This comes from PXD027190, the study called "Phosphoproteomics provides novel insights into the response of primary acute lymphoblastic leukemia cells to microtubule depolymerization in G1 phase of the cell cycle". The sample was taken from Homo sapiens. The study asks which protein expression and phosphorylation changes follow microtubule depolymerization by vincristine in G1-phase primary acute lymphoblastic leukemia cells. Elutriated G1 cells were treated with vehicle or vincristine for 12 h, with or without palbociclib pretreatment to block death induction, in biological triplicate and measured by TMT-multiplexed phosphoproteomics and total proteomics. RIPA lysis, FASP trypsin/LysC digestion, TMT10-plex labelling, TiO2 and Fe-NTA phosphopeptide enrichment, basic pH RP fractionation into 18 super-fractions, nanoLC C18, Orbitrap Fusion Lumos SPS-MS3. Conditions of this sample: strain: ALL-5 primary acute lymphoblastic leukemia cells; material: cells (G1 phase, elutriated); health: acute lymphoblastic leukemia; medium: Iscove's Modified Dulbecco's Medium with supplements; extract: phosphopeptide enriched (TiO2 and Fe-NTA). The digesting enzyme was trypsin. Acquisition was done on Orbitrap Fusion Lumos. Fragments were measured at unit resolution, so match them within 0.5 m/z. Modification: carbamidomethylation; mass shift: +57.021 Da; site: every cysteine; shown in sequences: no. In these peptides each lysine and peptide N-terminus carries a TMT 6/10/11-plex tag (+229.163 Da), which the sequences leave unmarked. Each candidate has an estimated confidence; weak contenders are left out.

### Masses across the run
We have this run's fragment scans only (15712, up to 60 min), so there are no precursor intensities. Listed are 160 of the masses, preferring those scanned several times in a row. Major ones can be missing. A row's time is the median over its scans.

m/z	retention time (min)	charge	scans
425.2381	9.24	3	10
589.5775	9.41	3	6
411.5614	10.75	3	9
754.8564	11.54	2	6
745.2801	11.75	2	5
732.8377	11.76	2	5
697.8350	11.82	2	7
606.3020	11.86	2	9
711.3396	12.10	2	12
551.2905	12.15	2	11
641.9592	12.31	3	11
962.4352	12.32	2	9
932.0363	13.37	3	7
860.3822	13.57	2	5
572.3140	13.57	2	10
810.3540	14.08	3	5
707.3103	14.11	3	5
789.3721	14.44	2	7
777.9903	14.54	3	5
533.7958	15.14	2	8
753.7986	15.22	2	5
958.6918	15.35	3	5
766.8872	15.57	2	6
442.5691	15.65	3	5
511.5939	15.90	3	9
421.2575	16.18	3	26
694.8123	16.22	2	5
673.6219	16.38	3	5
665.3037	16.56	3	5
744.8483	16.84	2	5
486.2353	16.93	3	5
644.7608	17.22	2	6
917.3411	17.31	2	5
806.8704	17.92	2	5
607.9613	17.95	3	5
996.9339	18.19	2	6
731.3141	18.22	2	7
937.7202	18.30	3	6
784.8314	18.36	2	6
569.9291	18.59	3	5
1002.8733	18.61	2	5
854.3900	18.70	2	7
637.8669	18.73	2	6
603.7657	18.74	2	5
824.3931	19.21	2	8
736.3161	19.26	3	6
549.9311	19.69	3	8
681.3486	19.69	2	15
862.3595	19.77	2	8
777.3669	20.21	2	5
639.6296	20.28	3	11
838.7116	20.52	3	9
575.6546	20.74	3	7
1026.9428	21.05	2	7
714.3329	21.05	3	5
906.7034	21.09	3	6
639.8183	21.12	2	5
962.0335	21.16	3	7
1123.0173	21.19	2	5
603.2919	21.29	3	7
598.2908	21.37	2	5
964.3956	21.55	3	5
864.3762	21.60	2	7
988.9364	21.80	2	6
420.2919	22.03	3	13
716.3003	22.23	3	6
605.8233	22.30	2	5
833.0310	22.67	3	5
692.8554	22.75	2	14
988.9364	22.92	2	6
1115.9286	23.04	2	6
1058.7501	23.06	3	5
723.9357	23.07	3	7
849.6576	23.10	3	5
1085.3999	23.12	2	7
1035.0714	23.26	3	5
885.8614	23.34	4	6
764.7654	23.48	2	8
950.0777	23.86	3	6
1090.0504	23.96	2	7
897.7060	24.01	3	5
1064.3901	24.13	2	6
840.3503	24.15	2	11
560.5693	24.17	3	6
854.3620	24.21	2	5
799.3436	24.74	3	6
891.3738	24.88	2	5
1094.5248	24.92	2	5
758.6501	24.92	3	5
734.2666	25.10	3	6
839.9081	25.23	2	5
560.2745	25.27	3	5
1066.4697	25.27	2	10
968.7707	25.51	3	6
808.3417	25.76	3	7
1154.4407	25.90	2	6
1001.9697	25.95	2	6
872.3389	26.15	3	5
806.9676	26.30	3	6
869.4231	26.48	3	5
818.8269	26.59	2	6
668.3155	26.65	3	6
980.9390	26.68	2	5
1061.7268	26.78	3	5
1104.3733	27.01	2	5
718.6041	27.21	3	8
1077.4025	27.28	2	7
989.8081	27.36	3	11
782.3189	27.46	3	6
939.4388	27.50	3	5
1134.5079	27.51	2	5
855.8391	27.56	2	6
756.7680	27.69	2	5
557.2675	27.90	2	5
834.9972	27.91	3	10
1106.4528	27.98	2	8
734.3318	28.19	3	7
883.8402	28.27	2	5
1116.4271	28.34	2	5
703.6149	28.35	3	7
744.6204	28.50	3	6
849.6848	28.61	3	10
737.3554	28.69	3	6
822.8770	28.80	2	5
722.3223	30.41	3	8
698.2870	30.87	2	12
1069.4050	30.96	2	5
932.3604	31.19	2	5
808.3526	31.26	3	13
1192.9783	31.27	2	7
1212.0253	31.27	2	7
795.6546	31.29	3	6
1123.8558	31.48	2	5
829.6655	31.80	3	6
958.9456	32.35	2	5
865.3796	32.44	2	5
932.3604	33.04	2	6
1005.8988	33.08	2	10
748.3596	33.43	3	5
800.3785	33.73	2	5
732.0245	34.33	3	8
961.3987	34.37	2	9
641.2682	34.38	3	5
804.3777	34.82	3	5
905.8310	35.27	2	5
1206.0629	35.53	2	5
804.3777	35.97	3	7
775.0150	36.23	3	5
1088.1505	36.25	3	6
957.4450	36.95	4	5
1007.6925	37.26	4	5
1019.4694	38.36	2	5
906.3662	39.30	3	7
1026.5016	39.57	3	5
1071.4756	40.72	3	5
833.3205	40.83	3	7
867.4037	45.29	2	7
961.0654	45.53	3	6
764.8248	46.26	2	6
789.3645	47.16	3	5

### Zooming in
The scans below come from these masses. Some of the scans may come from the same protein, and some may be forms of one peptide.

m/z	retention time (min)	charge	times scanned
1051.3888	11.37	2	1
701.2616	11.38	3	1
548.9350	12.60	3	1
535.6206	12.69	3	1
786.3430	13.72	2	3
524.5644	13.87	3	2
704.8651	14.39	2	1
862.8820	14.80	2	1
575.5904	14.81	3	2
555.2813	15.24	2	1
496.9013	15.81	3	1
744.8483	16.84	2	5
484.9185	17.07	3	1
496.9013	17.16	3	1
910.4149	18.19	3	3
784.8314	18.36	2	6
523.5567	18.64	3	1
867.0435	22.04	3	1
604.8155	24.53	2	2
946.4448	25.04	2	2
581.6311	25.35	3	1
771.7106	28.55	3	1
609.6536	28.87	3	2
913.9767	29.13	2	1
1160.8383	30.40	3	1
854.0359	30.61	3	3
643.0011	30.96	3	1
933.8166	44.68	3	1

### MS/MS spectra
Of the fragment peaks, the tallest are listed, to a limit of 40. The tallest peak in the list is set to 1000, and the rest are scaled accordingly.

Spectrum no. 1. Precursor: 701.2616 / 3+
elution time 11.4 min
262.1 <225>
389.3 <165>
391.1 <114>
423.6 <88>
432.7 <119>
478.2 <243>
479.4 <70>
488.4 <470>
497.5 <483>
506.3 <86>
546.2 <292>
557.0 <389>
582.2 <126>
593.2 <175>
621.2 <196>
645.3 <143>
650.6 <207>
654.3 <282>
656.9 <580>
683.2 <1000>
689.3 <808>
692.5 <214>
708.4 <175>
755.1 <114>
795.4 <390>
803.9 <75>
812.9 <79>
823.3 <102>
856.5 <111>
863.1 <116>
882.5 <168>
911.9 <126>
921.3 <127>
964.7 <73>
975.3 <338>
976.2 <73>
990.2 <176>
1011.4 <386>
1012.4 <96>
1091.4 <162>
Rank 1: GSSCSSSETS(+79.97)DDDSESR [0.90]
Fragment matches:
262.1 → y2
391.1 → y3
478.2 → y4
479.4 → y4 13C
497.5 → b8-H2O++ or y9-H3PO4++
506.3 → b8++
546.2 → y9++
557.0 → b9++
593.2 → y5
621.2 → b4
645.3 → y11-H2O++
654.3 → y11++
692.5 → y13-H3PO4++
708.4 → b5 or y6
755.1 → b12++
795.4 → b6
803.9 → b13-H2O++
823.3 → y7
856.5 → b14++
882.5 → b7
911.9 → b15-H2O++
921.3 → b15++
964.7 → b16++
990.2 → y8
1011.4 → b8
1012.4 → b8 13C
1091.4 → y9

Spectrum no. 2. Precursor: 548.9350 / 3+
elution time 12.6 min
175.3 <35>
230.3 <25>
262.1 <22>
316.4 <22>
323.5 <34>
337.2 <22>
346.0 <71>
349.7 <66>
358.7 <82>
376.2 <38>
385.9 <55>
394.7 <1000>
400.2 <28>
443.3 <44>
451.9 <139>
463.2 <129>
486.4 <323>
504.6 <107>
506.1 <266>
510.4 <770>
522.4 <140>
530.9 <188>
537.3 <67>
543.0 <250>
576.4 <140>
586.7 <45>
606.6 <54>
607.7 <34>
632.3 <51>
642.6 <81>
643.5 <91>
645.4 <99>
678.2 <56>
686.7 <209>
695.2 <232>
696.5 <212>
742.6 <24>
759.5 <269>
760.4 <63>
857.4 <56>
Rank 1: RTVSDNS(+79.97)LSNSR [0.90] or RTVSDNSLS(+79.97)NSR [0.05]
Positional isomers that this scan does not fully resolve.
Fragment matches (top candidate):
175.3 → y1
262.1 → y2
323.5 → y6-H3PO4++
337.2 → b4++
376.2 → y3
394.7 → b5++
451.9 → b6++
463.2 → y4
486.4 → b7-H3PO4++
576.4 → y5
643.5 → b10-H3PO4++
645.4 → y6-H3PO4 or a4
759.5 → y7-H3PO4
760.4 → y7-H3PO4 13C
857.4 → y7

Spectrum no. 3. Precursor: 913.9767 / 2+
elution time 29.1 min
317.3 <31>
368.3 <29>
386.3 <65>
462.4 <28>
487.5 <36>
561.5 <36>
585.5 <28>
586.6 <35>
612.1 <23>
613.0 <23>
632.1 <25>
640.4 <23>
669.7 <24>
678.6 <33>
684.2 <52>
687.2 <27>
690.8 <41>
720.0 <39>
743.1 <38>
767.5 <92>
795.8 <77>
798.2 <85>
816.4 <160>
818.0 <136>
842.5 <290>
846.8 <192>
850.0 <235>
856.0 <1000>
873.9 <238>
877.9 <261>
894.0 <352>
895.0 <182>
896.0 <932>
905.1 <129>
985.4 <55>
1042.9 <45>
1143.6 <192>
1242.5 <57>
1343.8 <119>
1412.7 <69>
Rank 1: SS(+79.97)TVTEAPIAVVTSR [0.90] or S(+79.97)STVTEAPIAVVTSR [0.05]
Positional isomers that this scan does not fully resolve.
Fragment matches (top candidate):
317.3 → b1
386.3 → b2-H3PO4
613.0 → y12-H2O++
684.2 → b4
687.2 → b5-H3PO4
816.4 → b6-H3PO4
842.5 → y8
905.1 → parent-H2O++
985.4 → b7
1143.6 → y11
1343.8 → y13
1412.7 → y14-H3PO4

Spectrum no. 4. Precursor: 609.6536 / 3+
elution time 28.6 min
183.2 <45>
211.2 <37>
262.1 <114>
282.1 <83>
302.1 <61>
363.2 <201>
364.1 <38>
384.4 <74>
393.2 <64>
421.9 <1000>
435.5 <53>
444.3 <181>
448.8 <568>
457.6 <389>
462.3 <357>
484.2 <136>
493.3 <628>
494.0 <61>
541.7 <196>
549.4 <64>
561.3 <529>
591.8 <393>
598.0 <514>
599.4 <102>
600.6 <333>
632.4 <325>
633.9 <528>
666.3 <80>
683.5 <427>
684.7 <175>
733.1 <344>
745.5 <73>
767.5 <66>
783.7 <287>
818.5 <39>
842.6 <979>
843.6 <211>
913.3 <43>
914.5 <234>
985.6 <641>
Rank 1: SS(+79.97)TVTEAPIAVVTSR [0.60] or S(+79.97)STVTEAPIAVVTSR [0.30] or SST(+79.97)VTEAPIAVVTSR [0.10]
Positional isomers that this scan does not fully resolve.
Fragment matches (top candidate):
262.1 → y2
363.2 → y3
364.1 → y3 13C
393.2 → b5++
421.9 → y8++
444.3 → y4-H2O or b7-H3PO4++
457.6 → y9++
462.3 → y4
484.2 → b2
493.3 → b7++
541.7 → b8++
549.4 → b9-H3PO4++
561.3 → y5
632.4 → y6
633.9 → b10++
666.3 → b4-H2O
683.5 → b11++
733.1 → b12++
745.5 → y7
767.5 → b5-H2O
783.7 → b13++
842.6 → y8
843.6 → y8 13C
914.5 → b6
985.6 → b7

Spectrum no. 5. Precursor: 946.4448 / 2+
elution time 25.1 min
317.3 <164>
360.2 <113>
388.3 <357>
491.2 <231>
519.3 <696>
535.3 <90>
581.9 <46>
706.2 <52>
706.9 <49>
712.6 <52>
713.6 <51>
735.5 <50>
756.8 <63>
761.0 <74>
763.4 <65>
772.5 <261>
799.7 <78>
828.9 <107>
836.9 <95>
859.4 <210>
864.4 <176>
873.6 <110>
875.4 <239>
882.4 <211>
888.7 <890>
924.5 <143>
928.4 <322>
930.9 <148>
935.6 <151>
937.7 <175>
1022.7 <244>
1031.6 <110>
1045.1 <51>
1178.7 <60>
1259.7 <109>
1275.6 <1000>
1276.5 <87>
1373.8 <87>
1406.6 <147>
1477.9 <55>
Rank 1: SAMPFTASPAS(+79.97)STTAR [0.80] or SAMPFTAS(+79.97)PASSTTAR [0.10] or SAMPFTASPASS(+79.97)TTAR [0.05]
Positional isomers that this scan does not fully resolve.
Fragment matches (top candidate):
317.3 → b1
360.2 → a2
388.3 → b2
491.2 → a3
519.3 → b3
535.3 → y5
735.5 → a5
763.4 → b5
772.5 → y8-H3PO4
859.4 → y9-H3PO4
864.4 → b6
935.6 → b7
937.7 → parent-H2O++
1022.7 → b8
1031.6 → y11-H3PO4
1178.7 → y12-H3PO4
1259.7 → b11-H3PO4
1275.6 → y13-H3PO4
1373.8 → y13
1406.6 → y14-H3PO4
1477.9 → y15-H3PO4

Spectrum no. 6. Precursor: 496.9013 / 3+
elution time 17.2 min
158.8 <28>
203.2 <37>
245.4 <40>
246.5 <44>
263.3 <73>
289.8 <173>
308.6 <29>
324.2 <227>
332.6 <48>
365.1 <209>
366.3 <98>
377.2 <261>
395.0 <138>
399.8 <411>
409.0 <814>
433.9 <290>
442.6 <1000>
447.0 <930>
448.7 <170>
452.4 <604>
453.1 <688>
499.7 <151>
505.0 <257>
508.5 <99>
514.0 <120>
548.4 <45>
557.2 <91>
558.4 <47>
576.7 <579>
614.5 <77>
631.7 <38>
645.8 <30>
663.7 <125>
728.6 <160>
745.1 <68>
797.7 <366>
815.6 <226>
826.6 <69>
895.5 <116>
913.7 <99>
Rank 1: TVS(+79.97)DNSLSNSR [0.80] or T(+79.97)VSDNSLSNSR [0.10]
Positional isomers that this scan does not fully resolve.
Fragment matches (top candidate):
245.4 → y2-NH3
332.6 → y6++
365.1 → b5-H3PO4++
447.0 → y8++
499.7 → b3-H3PO4
505.0 → b7-H2O++
508.5 → b8-H3PO4++
514.0 → b7++
576.7 → y5
663.7 → y6
728.6 → b5-H3PO4
815.6 → b6-H3PO4
826.6 → b5
913.7 → b6

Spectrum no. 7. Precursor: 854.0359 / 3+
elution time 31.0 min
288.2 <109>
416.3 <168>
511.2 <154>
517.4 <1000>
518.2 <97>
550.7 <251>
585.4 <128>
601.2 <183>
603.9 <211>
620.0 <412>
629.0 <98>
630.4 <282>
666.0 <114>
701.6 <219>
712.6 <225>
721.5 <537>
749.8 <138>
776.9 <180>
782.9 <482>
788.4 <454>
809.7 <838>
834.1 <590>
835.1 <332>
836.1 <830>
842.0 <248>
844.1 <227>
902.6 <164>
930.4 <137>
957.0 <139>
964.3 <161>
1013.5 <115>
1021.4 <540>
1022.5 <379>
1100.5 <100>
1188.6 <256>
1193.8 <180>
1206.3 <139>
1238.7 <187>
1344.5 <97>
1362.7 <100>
Rank 1: TM(+15.99)GY(+79.97)QDFADVVCYT(+79.97)QK [0.25] or T(+79.97)M(+15.99)GYQDFADVVCYT(+79.97)QK [0.15]
Positional isomers that this scan does not fully resolve.
Fragment matches (top candidate):
511.2 → b6++
517.4 → b3-H2O
518.2 → b3-H2O 13C
603.9 → y7++
620.0 → b8++
721.5 → y10-H3PO4++
776.9 → b11++
1013.5 → y13++
1021.4 → b6
1022.5 → b6 13C
1188.6 → y7-H2O

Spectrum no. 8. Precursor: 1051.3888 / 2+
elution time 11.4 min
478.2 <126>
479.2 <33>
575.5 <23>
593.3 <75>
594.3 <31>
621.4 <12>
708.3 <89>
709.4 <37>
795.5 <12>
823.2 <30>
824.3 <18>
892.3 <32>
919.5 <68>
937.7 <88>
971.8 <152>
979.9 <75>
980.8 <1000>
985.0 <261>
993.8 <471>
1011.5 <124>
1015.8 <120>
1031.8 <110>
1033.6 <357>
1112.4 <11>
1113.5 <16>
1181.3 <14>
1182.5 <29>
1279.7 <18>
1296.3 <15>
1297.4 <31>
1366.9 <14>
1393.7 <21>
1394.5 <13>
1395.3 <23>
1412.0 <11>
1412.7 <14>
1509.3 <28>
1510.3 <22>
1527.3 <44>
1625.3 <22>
The same neutral mass as scan 1, in a different charge state and at about the same time. Shared peaks include scan 1's b4, b8, y4 and y7.
Rank 1: GSSCSSSETS(+79.97)DDDSESR [0.90]
Fragment matches:
478.2 → y4
479.2 → y4 13C
621.4 → b4
708.3 → y6 or b5
823.2 → y7
824.3 → y7 13C
892.3 → y8-H3PO4
1011.5 → b8
1112.4 → b9

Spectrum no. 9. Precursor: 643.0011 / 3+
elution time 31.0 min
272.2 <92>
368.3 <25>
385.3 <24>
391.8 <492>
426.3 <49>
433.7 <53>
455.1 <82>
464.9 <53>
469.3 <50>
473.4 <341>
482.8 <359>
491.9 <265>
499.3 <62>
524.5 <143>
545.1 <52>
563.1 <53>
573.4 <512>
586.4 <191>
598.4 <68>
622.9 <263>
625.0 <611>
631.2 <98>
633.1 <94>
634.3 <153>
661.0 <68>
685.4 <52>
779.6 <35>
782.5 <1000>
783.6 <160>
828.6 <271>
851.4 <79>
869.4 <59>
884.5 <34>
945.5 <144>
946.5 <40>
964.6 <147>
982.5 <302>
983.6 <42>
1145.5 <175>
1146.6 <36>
Rank 1: NLS(+79.97)GSTLYPVSNIPR [0.65] or NLSGS(+79.97)TLYPVSNIPR [0.30]
Positional isomers that this scan does not fully resolve.
Fragment matches (top candidate):
272.2 → y2
368.3 → y3-NH3
385.3 → y3
391.8 → y7++
473.4 → y8++
482.8 → b7-H2O++
491.9 → b7++
499.3 → y4
524.5 → b8-H3PO4++
573.4 → b8++
586.4 → y5
685.4 → y6
779.6 → b13-H3PO4++
782.5 → y7
783.6 → y7 13C
828.6 → b13++
851.4 → b6-H2O
869.4 → b6
884.5 → b7-H3PO4
945.5 → y8
946.5 → y8 13C
964.6 → b7-H2O
982.5 → b7
983.6 → b7 13C
1145.5 → b8
1146.6 → b8 13C

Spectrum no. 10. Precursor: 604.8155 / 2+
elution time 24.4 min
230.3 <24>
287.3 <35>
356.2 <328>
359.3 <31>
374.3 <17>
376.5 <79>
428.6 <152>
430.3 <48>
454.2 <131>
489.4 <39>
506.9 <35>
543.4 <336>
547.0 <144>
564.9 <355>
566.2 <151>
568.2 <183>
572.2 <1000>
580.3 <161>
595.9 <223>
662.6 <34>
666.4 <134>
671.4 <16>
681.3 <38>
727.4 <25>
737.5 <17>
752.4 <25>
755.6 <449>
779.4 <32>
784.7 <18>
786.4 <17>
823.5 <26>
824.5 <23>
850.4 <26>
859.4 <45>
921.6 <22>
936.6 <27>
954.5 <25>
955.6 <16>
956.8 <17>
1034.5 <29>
Rank 1: GS(+79.97)PDLAALR [0.99]
Fragment matches:
287.3 → b1
356.2 → b2-H3PO4
359.3 → y3
430.3 → y4
454.2 → b2
543.4 → y5
568.2 → b4-H3PO4
595.9 → parent-H2O++
666.4 → b4
681.3 → b5-H3PO4
737.5 → y7-H2O
752.4 → b6-H3PO4
755.6 → y7
779.4 → b5
823.5 → b7-H3PO4
824.5 → y8-H3PO4
850.4 → b6
921.6 → b7
936.6 → b8-H3PO4
1034.5 → b8

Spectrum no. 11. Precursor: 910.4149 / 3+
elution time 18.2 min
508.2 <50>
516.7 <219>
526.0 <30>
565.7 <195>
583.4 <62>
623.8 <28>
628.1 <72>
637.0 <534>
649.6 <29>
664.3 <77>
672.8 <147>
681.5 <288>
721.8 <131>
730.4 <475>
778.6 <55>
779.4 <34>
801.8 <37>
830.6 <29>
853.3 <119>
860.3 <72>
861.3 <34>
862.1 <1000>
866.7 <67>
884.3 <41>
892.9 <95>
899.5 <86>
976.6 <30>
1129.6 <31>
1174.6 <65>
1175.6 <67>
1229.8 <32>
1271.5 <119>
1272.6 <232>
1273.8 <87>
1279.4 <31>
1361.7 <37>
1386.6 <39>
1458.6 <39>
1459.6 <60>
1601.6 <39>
Rank 1: RQS(+79.97)GLYDSQNPPTVNNCAQDR [0.80] or RQSGLY(+79.97)DSQNPPTVNNCAQDR [0.05]
Positional isomers that this scan does not fully resolve.
Fragment matches (top candidate):
516.7 → b7-H3PO4++
565.7 → b7++
583.4 → b3-H3PO4
623.8 → b9-H3PO4++
664.3 → b3-NH3
672.8 → b9++
681.5 → b3
860.3 → y7-NH3
861.3 → y7-NH3 13C
976.6 → y8
1129.6 → b7
1174.6 → y10
1271.5 → y11
1458.6 → b10

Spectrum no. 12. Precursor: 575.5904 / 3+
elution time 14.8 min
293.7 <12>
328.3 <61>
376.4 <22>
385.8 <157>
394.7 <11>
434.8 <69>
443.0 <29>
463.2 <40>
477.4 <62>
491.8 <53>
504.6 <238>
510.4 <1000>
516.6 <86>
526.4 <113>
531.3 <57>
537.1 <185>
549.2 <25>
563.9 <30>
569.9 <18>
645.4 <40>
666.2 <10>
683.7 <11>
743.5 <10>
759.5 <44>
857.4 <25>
Against scan 2, the neutral mass is about 79.97 Da heavier. Recurring here: that scan's y3, y4 and y7. Shifted by that mass, divided by the ion's charge: scan 2's b5++ to 434.8, b6++ to 491.8.
Rank 1: RTVS(+79.97)DNS(+79.97)LSNSR [0.85] or RT(+79.97)VSDNS(+79.97)LSNSR [0.10]
Positional isomers that this scan does not fully resolve.
Fragment matches (top candidate):
328.3 → b4-H3PO4++
376.4 → y3
385.8 → b5-H3PO4++
434.8 → b5++
443.0 → b6-H3PO4++
463.2 → y4
491.8 → b6++
526.4 → b7-H3PO4++
645.4 → y6-H3PO4
759.5 → y7-H3PO4
857.4 → y7

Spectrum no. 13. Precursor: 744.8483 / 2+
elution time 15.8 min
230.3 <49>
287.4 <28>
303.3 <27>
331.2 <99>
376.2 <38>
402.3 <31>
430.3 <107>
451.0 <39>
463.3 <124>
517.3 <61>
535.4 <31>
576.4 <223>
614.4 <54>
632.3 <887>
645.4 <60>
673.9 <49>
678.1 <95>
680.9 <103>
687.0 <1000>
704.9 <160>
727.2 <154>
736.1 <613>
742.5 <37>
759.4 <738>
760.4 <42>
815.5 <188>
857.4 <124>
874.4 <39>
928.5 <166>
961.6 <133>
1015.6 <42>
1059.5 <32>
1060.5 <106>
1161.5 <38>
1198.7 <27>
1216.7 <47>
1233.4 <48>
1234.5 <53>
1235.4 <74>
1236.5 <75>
Relative to scan 2, this peptide measures about 156.10 Da lighter. Shared peaks include scan 2's y3, y4, y5 and y7.
Rank 1: TVSDNS(+79.97)LSNSR [0.98]
Fragment matches:
303.3 → a1
331.2 → b1
376.2 → y3
402.3 → a2
430.3 → b2
463.3 → y4
517.3 → b3
576.4 → y5
614.4 → b4-H2O
632.3 → b4
645.4 → y6-H3PO4
736.1 → parent-H2O++
759.4 → y7-H3PO4
760.4 → y7-H3PO4 13C
815.5 → b6-H3PO4
857.4 → y7
874.4 → y8-H3PO4
928.5 → b7-H3PO4
1015.6 → b8-H3PO4
1059.5 → y9
1060.5 → y10-H3PO4
1216.7 → b10-H3PO4

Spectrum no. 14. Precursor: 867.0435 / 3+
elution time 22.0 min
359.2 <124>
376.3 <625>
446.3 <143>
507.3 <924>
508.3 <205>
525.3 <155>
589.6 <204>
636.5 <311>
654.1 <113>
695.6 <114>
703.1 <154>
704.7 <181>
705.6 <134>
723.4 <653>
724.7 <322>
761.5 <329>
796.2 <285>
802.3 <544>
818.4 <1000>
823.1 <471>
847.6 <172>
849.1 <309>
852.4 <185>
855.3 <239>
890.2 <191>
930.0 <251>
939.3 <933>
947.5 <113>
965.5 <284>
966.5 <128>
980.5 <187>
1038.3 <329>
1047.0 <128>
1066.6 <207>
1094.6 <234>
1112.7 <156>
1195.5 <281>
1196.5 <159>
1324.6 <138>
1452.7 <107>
Rank 1: ESPDGSYTEEQS(+79.97)QESEMK [0.98]
Fragment matches:
359.2 → b1
376.3 → y1
446.3 → b2
507.3 → y2
508.3 → y2 13C
525.3 → b3-H2O or y7-H3PO4++
589.6 → y8-H3PO4++ or b9-H2O++
636.5 → y3
654.1 → y9-H3PO4++ or b10-H2O++
703.1 → y9++
723.4 → y4
761.5 → b12-H3PO4++
802.3 → b6
852.4 → y5
890.2 → b14-H3PO4++
930.0 → b14-H2O++
939.3 → b14++
947.5 → b7-H2O
965.5 → b7
966.5 → b7 13C
980.5 → y6
1038.3 → b16-H2O++
1047.0 → b16++
1066.6 → b8
1112.7 → b17++
1195.5 → b9
1196.5 → b9 13C
1324.6 → b10
1452.7 → b11

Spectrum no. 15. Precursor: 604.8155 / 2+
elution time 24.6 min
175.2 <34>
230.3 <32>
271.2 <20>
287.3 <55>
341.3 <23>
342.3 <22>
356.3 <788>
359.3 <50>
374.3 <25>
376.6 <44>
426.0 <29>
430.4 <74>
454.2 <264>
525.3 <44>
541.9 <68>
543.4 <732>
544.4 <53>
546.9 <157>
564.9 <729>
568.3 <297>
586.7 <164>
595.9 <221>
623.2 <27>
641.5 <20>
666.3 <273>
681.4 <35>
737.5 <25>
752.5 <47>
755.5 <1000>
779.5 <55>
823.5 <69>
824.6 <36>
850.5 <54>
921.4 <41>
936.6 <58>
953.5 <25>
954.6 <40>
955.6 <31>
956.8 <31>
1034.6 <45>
Same precursor as scan 10 and at about the same time. Shared peaks include scan 10's b5, b6, b7, b8, y3, y4, y5 and y7.
Rank 1: GS(+79.97)PDLAALR [0.99]
Fragment matches:
175.2 → y1
271.2 → y2-NH3
287.3 → b1
341.3 → y3-H2O
356.3 → b2-H3PO4
359.3 → y3
430.4 → y4
454.2 → b2
543.4 → y5
544.4 → y5 13C
568.3 → b4-H3PO4
595.9 → parent-H2O++
641.5 → y6-NH3
666.3 → b4
681.4 → b5-H3PO4
737.5 → y7-H2O
752.5 → b6-H3PO4
755.5 → y7
779.5 → b5
823.5 → b7-H3PO4
824.6 → y8-H3PO4
850.5 → b6
921.4 → b7
936.6 → b8-H3PO4
1034.6 → b8

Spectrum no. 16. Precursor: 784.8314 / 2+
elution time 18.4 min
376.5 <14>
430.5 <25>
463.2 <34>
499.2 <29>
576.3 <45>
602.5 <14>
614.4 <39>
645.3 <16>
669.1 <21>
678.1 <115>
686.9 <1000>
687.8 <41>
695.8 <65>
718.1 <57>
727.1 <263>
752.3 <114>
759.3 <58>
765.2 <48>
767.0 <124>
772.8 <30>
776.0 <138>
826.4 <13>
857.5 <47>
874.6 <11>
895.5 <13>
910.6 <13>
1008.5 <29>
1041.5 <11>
Compared with scan 13, the neutral mass is about 79.97 Da heavier. Shared peaks include that scan's b2, y4, y5 and y7.
Rank 1: TVS(+79.97)DNS(+79.97)LSNSR [0.95]
Fragment matches:
430.5 → b2
463.2 → y4
576.3 → y5
614.4 → b4-H3PO4
776.0 → parent-H2O++
857.5 → y7
874.6 → y8-H3PO4
895.5 → b6-H3PO4
1008.5 → b7-H3PO4
1041.5 → y9-H3PO4

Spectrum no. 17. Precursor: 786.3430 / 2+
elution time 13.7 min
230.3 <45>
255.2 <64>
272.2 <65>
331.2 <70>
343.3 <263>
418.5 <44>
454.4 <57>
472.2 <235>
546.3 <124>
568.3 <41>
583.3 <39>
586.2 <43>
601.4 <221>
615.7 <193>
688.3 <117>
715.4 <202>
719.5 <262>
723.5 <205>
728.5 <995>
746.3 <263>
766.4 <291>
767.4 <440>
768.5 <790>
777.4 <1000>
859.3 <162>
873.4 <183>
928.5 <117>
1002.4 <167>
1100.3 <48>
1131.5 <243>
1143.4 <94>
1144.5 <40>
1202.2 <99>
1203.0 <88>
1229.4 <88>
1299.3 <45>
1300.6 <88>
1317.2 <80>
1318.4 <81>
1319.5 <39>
Rank 1: TSQS(+79.97)EEEEAPR [0.99]
Fragment matches:
255.2 → y2-NH3
272.2 → y2
331.2 → b1
343.3 → y3
418.5 → b2
454.4 → y4-H2O
472.2 → y4
546.3 → b3
583.3 → y5-H2O
601.4 → y5
777.4 → parent-H2O++
859.3 → y7
873.4 → b6-H3PO4
928.5 → y8-H3PO4
1002.4 → b7-H3PO4
1100.3 → b7
1131.5 → b8-H3PO4
1143.4 → y10-H3PO4
1144.5 → y10-H3PO4 13C
1229.4 → b8
1300.6 → b9

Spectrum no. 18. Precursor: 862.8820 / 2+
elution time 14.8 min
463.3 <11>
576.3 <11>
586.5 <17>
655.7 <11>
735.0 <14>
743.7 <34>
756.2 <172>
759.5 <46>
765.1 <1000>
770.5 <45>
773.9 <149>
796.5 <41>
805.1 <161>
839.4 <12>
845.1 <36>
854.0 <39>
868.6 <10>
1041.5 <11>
Rank 1: RTVS(+79.97)DNS(+79.97)LSNSR [0.75] or RTVS(+79.97)DNSLS(+79.97)NSR [0.05] or RTVS(+79.97)DNSLSNS(+79.97)R [0.05]
Positional isomers that this scan does not fully resolve.
Fragment matches (top candidate):
463.3 → y4
586.5 → b3
655.7 → b4-H3PO4
759.5 → y7-H3PO4
770.5 → b5-H3PO4
839.4 → y7-H2O
854.0 → parent-H2O++
868.6 → b5
1041.5 → y9-H3PO4

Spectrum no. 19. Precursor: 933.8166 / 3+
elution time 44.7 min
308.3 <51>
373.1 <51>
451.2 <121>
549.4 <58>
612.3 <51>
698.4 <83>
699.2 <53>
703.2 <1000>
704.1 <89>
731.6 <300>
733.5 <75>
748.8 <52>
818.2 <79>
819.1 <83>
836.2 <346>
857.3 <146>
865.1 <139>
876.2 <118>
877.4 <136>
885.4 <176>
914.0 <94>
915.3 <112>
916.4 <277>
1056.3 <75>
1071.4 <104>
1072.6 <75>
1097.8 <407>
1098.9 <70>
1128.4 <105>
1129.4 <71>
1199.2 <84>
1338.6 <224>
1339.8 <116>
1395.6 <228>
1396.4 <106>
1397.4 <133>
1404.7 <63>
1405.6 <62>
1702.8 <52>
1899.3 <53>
Rank 1: LAFS(+79.97)DDLGPLGPPLPVPACSLTPR [0.90]
Fragment matches:
373.1 → y3
451.2 → y8++
549.4 → y10++
698.4 → b12-H3PO4++ or b11++
703.2 → y13++
731.6 → y14++
733.5 → y6
836.2 → y16++
865.1 → y17++
1071.4 → b7
1072.6 → b7 13C
1128.4 → b8
1129.4 → b8 13C
1338.6 → b10
1339.8 → b10 13C
1395.6 → b11
1404.7 → y13
1405.6 → y13 13C
1702.8 → b14

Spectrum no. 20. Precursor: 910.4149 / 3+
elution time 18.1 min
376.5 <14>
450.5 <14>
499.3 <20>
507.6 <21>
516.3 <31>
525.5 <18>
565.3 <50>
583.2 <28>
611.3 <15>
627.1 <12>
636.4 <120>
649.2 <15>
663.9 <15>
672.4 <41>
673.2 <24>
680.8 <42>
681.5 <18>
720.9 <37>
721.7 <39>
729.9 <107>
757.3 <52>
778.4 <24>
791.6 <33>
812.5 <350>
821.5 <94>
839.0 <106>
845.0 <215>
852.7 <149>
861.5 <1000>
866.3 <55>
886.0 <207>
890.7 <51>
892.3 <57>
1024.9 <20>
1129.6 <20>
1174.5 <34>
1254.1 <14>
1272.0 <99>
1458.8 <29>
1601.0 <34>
Rank 1: RQS(+79.97)GLYDSQNPPTVNNCAQDR [0.90]
Fragment matches:
516.3 → b7-H3PO4++
565.3 → b7++
636.4 → y11++
673.2 → b9++
757.3 → y13++
1129.6 → b7
1174.5 → y10
1272.0 → y11
1458.8 → b10
1601.0 → y14

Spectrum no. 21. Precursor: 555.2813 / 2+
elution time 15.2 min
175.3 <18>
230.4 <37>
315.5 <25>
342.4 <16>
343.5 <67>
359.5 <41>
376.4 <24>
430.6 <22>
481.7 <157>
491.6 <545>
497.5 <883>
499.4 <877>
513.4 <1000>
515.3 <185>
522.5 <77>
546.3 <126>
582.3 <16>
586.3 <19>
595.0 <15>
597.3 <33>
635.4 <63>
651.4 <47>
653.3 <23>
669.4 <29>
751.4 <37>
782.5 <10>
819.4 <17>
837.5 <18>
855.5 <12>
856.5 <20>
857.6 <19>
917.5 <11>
Rank 1: LSS(+79.97)PGPSR [0.98]
Fragment matches:
175.3 → y1
315.5 → a1
343.5 → b1
359.5 → y3
430.6 → b2
499.4 → b3-H3PO4
513.4 → y5
546.3 → parent-H2O++
597.3 → b3
653.3 → b5-H3PO4
669.4 → y7-H3PO4
751.4 → b5
837.5 → b7-H3PO4

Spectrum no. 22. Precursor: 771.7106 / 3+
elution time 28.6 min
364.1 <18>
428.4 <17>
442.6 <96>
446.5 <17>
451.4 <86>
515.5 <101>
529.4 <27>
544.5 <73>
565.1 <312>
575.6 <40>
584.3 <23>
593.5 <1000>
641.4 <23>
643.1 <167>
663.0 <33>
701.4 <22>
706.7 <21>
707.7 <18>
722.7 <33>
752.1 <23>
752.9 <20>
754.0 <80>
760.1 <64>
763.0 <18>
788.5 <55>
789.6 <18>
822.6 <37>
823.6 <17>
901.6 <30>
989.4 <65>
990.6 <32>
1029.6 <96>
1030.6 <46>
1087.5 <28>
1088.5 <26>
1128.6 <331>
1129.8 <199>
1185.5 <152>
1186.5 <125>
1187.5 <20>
Rank 1: DALGDSLQVPVS(+79.97)PSSTTSSR [0.70] or DALGDSLQVPVSPS(+79.97)STTSSR [0.05]
Positional isomers that this scan does not fully resolve.
Fragment matches (top candidate):
451.4 → b7++
515.5 → b8++
529.4 → b3
544.5 → y11-H3PO4++
565.1 → b9++
584.3 → y11-H2O++
593.5 → y11++
643.1 → y12++
663.0 → b11++
701.4 → b5
706.7 → y13++
788.5 → b6
789.6 → b6 13C
822.6 → y8
823.6 → y8 13C
901.6 → b7
989.4 → y9
1029.6 → b8
1030.6 → b8 13C
1087.5 → y11-H3PO4
1128.6 → b9
1129.8 → b9 13C
1185.5 → y11
1186.5 → y11 13C

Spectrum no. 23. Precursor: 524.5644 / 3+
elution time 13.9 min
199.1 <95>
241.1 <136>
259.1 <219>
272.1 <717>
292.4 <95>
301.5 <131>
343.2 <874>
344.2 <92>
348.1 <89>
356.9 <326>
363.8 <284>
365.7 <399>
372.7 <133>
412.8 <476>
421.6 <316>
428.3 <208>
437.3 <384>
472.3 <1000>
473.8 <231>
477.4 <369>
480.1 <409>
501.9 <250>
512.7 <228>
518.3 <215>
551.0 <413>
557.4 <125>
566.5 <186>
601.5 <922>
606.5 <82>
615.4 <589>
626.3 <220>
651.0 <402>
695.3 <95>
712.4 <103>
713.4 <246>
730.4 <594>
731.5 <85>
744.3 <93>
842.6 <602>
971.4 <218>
Same neutral mass as scan 17, at another charge and at about the same time. A modification may sit on another residue here, which would move the fragments between the two sites. Shared peaks include that scan's y2, y3 and y4.
Rank 1: TS(+79.97)QSEEEEAPR [0.65] or T(+79.97)SQSEEEEAPR [0.30]
Positional isomers that this scan does not fully resolve.
Fragment matches (top candidate):
272.1 → y2
292.4 → y5-H2O++
301.5 → y5++
343.2 → y3
365.7 → y6++
372.7 → b5-H3PO4++
412.8 → b5-H2O++
421.6 → b5++
437.3 → b6-H3PO4++
472.3 → y4
473.8 → y8++
477.4 → b6-H2O++
501.9 → b7-H3PO4++
551.0 → b7++
566.5 → b8-H3PO4++
606.5 → b8-H2O++
615.4 → b8++ or b4-H3PO4
626.3 → b3
651.0 → b9++
695.3 → b4-H2O
712.4 → y6-H2O
713.4 → b4
730.4 → y6
731.5 → y6 13C
744.3 → b5-H3PO4
971.4 → b6

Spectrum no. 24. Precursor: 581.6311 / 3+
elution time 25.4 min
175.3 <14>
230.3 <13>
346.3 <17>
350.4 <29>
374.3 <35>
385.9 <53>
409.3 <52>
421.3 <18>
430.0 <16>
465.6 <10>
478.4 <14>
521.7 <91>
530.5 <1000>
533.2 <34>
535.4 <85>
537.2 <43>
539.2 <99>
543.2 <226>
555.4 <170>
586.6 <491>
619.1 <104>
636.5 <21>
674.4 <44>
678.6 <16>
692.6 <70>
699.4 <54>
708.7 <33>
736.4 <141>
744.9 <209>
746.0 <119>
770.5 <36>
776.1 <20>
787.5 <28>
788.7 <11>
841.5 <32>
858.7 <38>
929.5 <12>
Rank 1: GSPDLAALRGS(+79.97)FSR [0.95]
Fragment matches:
374.3 → b2
409.3 → y3
478.4 → y4-H3PO4
530.5 → y10-H3PO4++
535.4 → y5-H3PO4
619.1 → b11-H3PO4++
636.5 → y12-H3PO4++
692.6 → b12-H3PO4++
699.4 → b5
770.5 → b6
776.1 → b13-H2O++
841.5 → b7

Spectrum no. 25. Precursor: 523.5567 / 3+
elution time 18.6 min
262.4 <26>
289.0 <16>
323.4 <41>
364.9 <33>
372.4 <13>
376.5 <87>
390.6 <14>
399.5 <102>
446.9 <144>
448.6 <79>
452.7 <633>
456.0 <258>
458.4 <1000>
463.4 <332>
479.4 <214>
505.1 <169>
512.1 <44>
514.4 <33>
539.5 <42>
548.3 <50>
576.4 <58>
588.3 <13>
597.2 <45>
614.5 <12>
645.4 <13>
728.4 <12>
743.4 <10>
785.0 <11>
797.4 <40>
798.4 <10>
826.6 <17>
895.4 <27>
Compared with scan 13, the neutral mass is about 79.97 Da heavier. Shared peaks include that scan's y3, y4 and y5.
Rank 1: TVS(+79.97)DNS(+79.97)LSNSR [0.55] or T(+79.97)VSDNS(+79.97)LSNSR [0.30]
Positional isomers that this scan does not fully resolve.
Fragment matches (top candidate):
262.4 → y2
323.4 → y6-H3PO4++
364.9 → b5-H3PO4++
376.5 → y3
448.6 → b6-H3PO4++
463.4 → y4
505.1 → b7-H3PO4++
548.3 → b8-H3PO4++
576.4 → y5
826.6 → b5
895.4 → b6-H3PO4

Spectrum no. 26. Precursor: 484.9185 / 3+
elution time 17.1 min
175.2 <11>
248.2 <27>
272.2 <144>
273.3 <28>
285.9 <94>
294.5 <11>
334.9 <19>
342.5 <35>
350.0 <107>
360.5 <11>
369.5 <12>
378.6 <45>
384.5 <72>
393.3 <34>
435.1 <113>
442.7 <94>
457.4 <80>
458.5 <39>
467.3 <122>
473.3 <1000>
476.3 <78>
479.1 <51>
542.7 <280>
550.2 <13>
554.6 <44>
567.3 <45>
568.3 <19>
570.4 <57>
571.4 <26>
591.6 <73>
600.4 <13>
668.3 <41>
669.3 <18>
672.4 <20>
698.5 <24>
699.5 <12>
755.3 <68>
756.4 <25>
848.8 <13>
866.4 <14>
Rank 1: QVLQSTQS(+79.97)PR [0.98]
Fragment matches:
175.2 → y1
272.2 → y2
285.9 → y5-H3PO4++ or b3++
350.0 → b4++
384.5 → b5-H2O++
435.1 → b6-H2O++
442.7 → y7++
457.4 → b2
479.1 → parent-H2O+++
542.7 → b8-H3PO4++
567.3 → y4
568.3 → y4 13C
668.3 → y5
669.3 → y5 13C
698.5 → b4
699.5 → b4 13C
755.3 → y6
756.4 → y6 13C

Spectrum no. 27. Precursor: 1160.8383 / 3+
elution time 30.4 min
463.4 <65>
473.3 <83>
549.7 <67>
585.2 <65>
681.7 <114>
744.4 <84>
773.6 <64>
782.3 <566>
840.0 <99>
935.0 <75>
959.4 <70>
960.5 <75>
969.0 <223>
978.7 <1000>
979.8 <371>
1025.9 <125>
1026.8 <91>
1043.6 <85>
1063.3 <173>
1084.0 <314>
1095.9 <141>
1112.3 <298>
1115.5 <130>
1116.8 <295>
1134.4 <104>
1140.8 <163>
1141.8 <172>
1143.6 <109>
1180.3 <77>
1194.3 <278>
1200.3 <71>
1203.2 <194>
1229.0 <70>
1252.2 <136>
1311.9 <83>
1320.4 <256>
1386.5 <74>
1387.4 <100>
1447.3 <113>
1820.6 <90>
Rank 1: SGVS(+79.97)SDNEDDDDEEDGNYLHPSLFASK [0.50] or SGVSS(+79.97)DNEDDDDEEDGNYLHPSLFASK [0.35] or S(+79.97)GVSSDNEDDDDEEDGNYLHPSLFASK [0.05]
Positional isomers that this scan does not fully resolve.
Fragment matches (top candidate):
463.4 → y2
473.3 → b3
681.7 → y4
744.4 → b6-H3PO4
782.3 → y12++
959.4 → y15-H2O++
969.0 → y15++
978.7 → y7
979.8 → y7 13C
1025.9 → y16++
1084.0 → y17++
1115.5 → y8
1134.4 → b19-H3PO4++
1200.3 → b9
1203.2 → b20-H3PO4++
1229.0 → y9
1252.2 → b20++
1320.4 → y21++

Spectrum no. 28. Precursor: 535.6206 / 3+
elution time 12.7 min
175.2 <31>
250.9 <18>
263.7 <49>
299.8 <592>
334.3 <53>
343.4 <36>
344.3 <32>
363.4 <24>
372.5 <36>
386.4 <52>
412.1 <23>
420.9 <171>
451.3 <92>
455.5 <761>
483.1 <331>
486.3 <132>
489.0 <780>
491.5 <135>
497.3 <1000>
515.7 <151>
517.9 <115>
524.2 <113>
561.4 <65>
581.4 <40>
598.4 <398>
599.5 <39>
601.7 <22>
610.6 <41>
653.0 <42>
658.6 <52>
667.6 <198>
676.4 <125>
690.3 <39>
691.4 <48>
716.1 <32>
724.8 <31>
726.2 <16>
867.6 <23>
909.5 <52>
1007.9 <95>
Rank 1: RPDS(+79.97)PTRPTLR [0.95] or RPDSPT(+79.97)RPTLR [0.05]
Positional isomers that this scan does not fully resolve.
Fragment matches (top candidate):
175.2 → y1
299.8 → b3++
334.3 → b4-H3PO4++
363.4 → y6-H2O++
372.5 → y6++
386.4 → b1
420.9 → y7++
455.5 → a2 or y8-H3PO4++
483.1 → b2
486.3 → y4
561.4 → y10-H3PO4++
581.4 → b3-NH3
598.4 → b3
599.5 → b3 13C
716.1 → b10++
909.5 → y8-H3PO4

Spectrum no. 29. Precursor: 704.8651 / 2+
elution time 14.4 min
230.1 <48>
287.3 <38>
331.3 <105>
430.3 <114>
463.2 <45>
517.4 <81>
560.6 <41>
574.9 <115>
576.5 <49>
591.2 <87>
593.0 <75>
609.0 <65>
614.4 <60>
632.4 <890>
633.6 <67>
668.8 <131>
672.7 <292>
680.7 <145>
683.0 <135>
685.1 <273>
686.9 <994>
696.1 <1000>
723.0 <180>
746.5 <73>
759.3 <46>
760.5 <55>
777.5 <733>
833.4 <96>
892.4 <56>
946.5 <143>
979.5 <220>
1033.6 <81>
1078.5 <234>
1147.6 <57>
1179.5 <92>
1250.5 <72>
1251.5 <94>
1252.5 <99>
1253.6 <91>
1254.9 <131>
Relative to scan 13, the neutral mass is about 79.97 Da lighter. Shared peaks include that scan's b1, b2, b3, b4, y4 and y5. Shifted by that mass: that scan's y7 to 777.5, y9 to 979.5.
Rank 1: TVSDNSLSNSR [0.99]
Fragment matches:
331.3 → b1
430.3 → b2
463.2 → y4
517.4 → b3
576.5 → y5
614.4 → b4-H2O
632.4 → b4
633.6 → b4 13C
696.1 → parent-H2O++
746.5 → b5
759.3 → y7-H2O
760.5 → y7-NH3
777.5 → y7
833.4 → b6
892.4 → y8
946.5 → b7
979.5 → y9
1033.6 → b8
1078.5 → y10
1147.6 → b9

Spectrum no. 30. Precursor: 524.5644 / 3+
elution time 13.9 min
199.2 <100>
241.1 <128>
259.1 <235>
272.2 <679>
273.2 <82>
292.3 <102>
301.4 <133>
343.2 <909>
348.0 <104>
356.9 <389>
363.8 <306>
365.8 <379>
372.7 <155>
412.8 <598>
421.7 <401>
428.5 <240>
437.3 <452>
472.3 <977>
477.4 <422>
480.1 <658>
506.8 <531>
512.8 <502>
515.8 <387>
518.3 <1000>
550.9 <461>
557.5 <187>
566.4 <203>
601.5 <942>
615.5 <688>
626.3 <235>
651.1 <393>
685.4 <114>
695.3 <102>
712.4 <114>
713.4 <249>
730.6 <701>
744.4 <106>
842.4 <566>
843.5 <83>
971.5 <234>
The same neutral mass as scan 17, in a different charge state and at about the same time. A modification may sit on another residue here, which would move the fragments between the two sites. Recurring here: that scan's y2, y3, y4 and y5.
Rank 1: TS(+79.97)QSEEEEAPR [0.70] or T(+79.97)SQSEEEEAPR [0.25]
Positional isomers that this scan does not fully resolve.
Fragment matches (top candidate):
272.2 → y2
292.3 → y5-H2O++
301.4 → y5++
343.2 → y3
365.8 → y6++
372.7 → b5-H3PO4++
412.8 → b5-H2O++
421.7 → b5++
437.3 → b6-H3PO4++
472.3 → y4
477.4 → b6-H2O++
550.9 → b7++
566.4 → b8-H3PO4++
601.5 → y5
615.5 → b8++
626.3 → b3
651.1 → b9++
685.4 → a4
695.3 → b4-H2O
712.4 → y6-H2O
713.4 → b4
744.4 → b5-H3PO4
842.4 → b5
843.5 → b5 13C
971.5 → b6

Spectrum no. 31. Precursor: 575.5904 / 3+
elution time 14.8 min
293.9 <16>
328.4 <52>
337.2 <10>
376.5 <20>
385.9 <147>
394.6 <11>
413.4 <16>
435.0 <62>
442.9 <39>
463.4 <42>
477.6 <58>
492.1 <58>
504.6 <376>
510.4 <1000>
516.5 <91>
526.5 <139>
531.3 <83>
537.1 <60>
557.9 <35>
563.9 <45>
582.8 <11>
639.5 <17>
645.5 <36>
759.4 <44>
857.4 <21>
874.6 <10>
Same precursor as scan 12 and at about the same time. The peaks in common include scan 12's b5++, b6++, y4 and y7.
Rank 1: RTVS(+79.97)DNS(+79.97)LSNSR [0.80] or RT(+79.97)VSDNS(+79.97)LSNSR [0.15]
Positional isomers that this scan does not fully resolve.
Fragment matches (top candidate):
328.4 → b4-H3PO4++
385.9 → b5-H3PO4++
435.0 → b5++
442.9 → b6-H3PO4++
463.4 → y4
492.1 → b6++
526.5 → b7-H3PO4++
645.5 → y6-H3PO4
759.4 → y7-H3PO4
857.4 → y7
874.6 → y8-H3PO4

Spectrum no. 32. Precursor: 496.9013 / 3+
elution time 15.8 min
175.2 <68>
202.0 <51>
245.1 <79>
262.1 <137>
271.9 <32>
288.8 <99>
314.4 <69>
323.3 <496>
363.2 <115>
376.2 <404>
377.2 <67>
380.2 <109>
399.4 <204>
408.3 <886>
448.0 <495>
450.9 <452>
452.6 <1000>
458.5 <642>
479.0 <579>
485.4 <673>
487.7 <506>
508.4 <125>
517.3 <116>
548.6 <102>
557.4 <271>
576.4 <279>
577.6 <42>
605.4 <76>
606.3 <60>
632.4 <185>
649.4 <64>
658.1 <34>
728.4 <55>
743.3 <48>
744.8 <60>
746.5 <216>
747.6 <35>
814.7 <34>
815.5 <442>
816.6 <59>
Same neutral mass as scan 13, in a different charge state and at about the same time. Shared peaks include that scan's b3, b4, y3 and y5.
Rank 1: TVSDNS(+79.97)LSNSR [0.95] or TVSDNSLS(+79.97)NSR [0.05]
Positional isomers that this scan does not fully resolve.
Fragment matches (top candidate):
175.2 → y1
245.1 → y2-NH3
262.1 → y2
288.8 → y5++
323.3 → y6-H3PO4++
363.2 → y6-H2O++
376.2 → y3
377.2 → y3 13C
380.2 → y7-H3PO4++
408.3 → b6-H3PO4++
508.4 → b8-H3PO4++
517.3 → b3
557.4 → b8++
576.4 → y5
605.4 → b9-H2O++
632.4 → b4
728.4 → b5-H2O
743.3 → y6
746.5 → b5
747.6 → b5 13C

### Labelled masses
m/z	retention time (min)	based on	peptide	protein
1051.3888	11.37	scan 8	GSSCSSSETS(+79.97)DDDSESR	SNRK
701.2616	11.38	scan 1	GSSCSSSETS(+79.97)DDDSESR	SNRK
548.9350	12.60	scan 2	RTVSDNS(+79.97)LSNSR (site uncertain)	FNBP1
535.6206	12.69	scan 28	RPDS(+79.97)PTRPTLR (site uncertain)	MICAL3
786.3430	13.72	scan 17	TSQS(+79.97)EEEEAPR	MICAL3
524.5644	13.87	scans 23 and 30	TS(+79.97)QSEEEEAPR (site uncertain)	MICAL3
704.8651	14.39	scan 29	TVSDNSLSNSR	FNBP1
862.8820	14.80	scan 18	RTVS(+79.97)DNS(+79.97)LSNSR (site uncertain)	FNBP1
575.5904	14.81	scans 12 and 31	RTVS(+79.97)DNS(+79.97)LSNSR (site uncertain)	FNBP1
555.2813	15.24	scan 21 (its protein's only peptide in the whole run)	LSS(+79.97)PGPSR	TXNRD3 (rests on one peptide)
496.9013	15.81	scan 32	TVSDNS(+79.97)LSNSR (site uncertain)	FNBP1
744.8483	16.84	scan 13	TVSDNS(+79.97)LSNSR	FNBP1
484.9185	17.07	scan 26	QVLQSTQS(+79.97)PR	PALM2AKAP2
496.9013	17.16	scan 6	TVS(+79.97)DNSLSNSR (site uncertain)	FNBP1
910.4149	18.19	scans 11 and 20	RQS(+79.97)GLYDSQNPPTVNNCAQDR	FNBP1
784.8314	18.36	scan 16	TVS(+79.97)DNS(+79.97)LSNSR	FNBP1
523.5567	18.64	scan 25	TVS(+79.97)DNS(+79.97)LSNSR (site uncertain)	FNBP1
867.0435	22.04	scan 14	ESPDGSYTEEQS(+79.97)QESEMK	FNBP1
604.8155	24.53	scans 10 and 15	GS(+79.97)PDLAALR	ZC3H12D
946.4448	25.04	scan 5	SAMPFTASPAS(+79.97)STTAR (site uncertain)	PDLIM1
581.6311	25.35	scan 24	GSPDLAALRGS(+79.97)FSR	ZC3H12D
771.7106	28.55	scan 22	DALGDSLQVPVS(+79.97)PSSTTSSR (uncertain)	PALM2AKAP2, if the peptide is right
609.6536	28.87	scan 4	SS(+79.97)TVTEAPIAVVTSR (site uncertain)	NEK9
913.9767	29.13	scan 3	SS(+79.97)TVTEAPIAVVTSR (site uncertain)	NEK9
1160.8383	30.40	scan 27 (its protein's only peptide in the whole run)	SGVS(+79.97)SDNEDDDDEEDGNYLHPSLFASK (site uncertain)	SFSWAP (rests on one peptide)
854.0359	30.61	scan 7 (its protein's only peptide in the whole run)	TM(+15.99)GY(+79.97)QDFADVVCYT(+79.97)QK (only a guess)	CFI, if the peptide is right (rests on one peptide)
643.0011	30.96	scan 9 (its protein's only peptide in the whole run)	NLS(+79.97)GSTLYPVSNIPR (site uncertain)	RFX7 (rests on one peptide)
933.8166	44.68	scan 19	LAFS(+79.97)DDLGPLGPPLPVPACSLTPR	ZC3H12D

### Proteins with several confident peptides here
- Scans 2, 6, 11, 12, 13, 14, 16, 18, 20, 25, 29, 31 and 32: 4 peptides of Formin-binding protein 1 (FNBP1, Q96RU3). These scans cover residues 293-304 and 495-533 of its 617 residues.
- Scans 10, 15, 19 and 24: 3 peptides of Probable ribonuclease ZC3H12D (ZC3H12D, A2A288). These scans cover residues 335-372 of its 527 residues.
- Scans 17, 23, 28 and 30: 2 peptides of [F-actin]-monooxygenase MICAL3 (MICAL3, Q7RTP6). These scans cover residues 684-694 and 1646-1656 of its 2002 residues.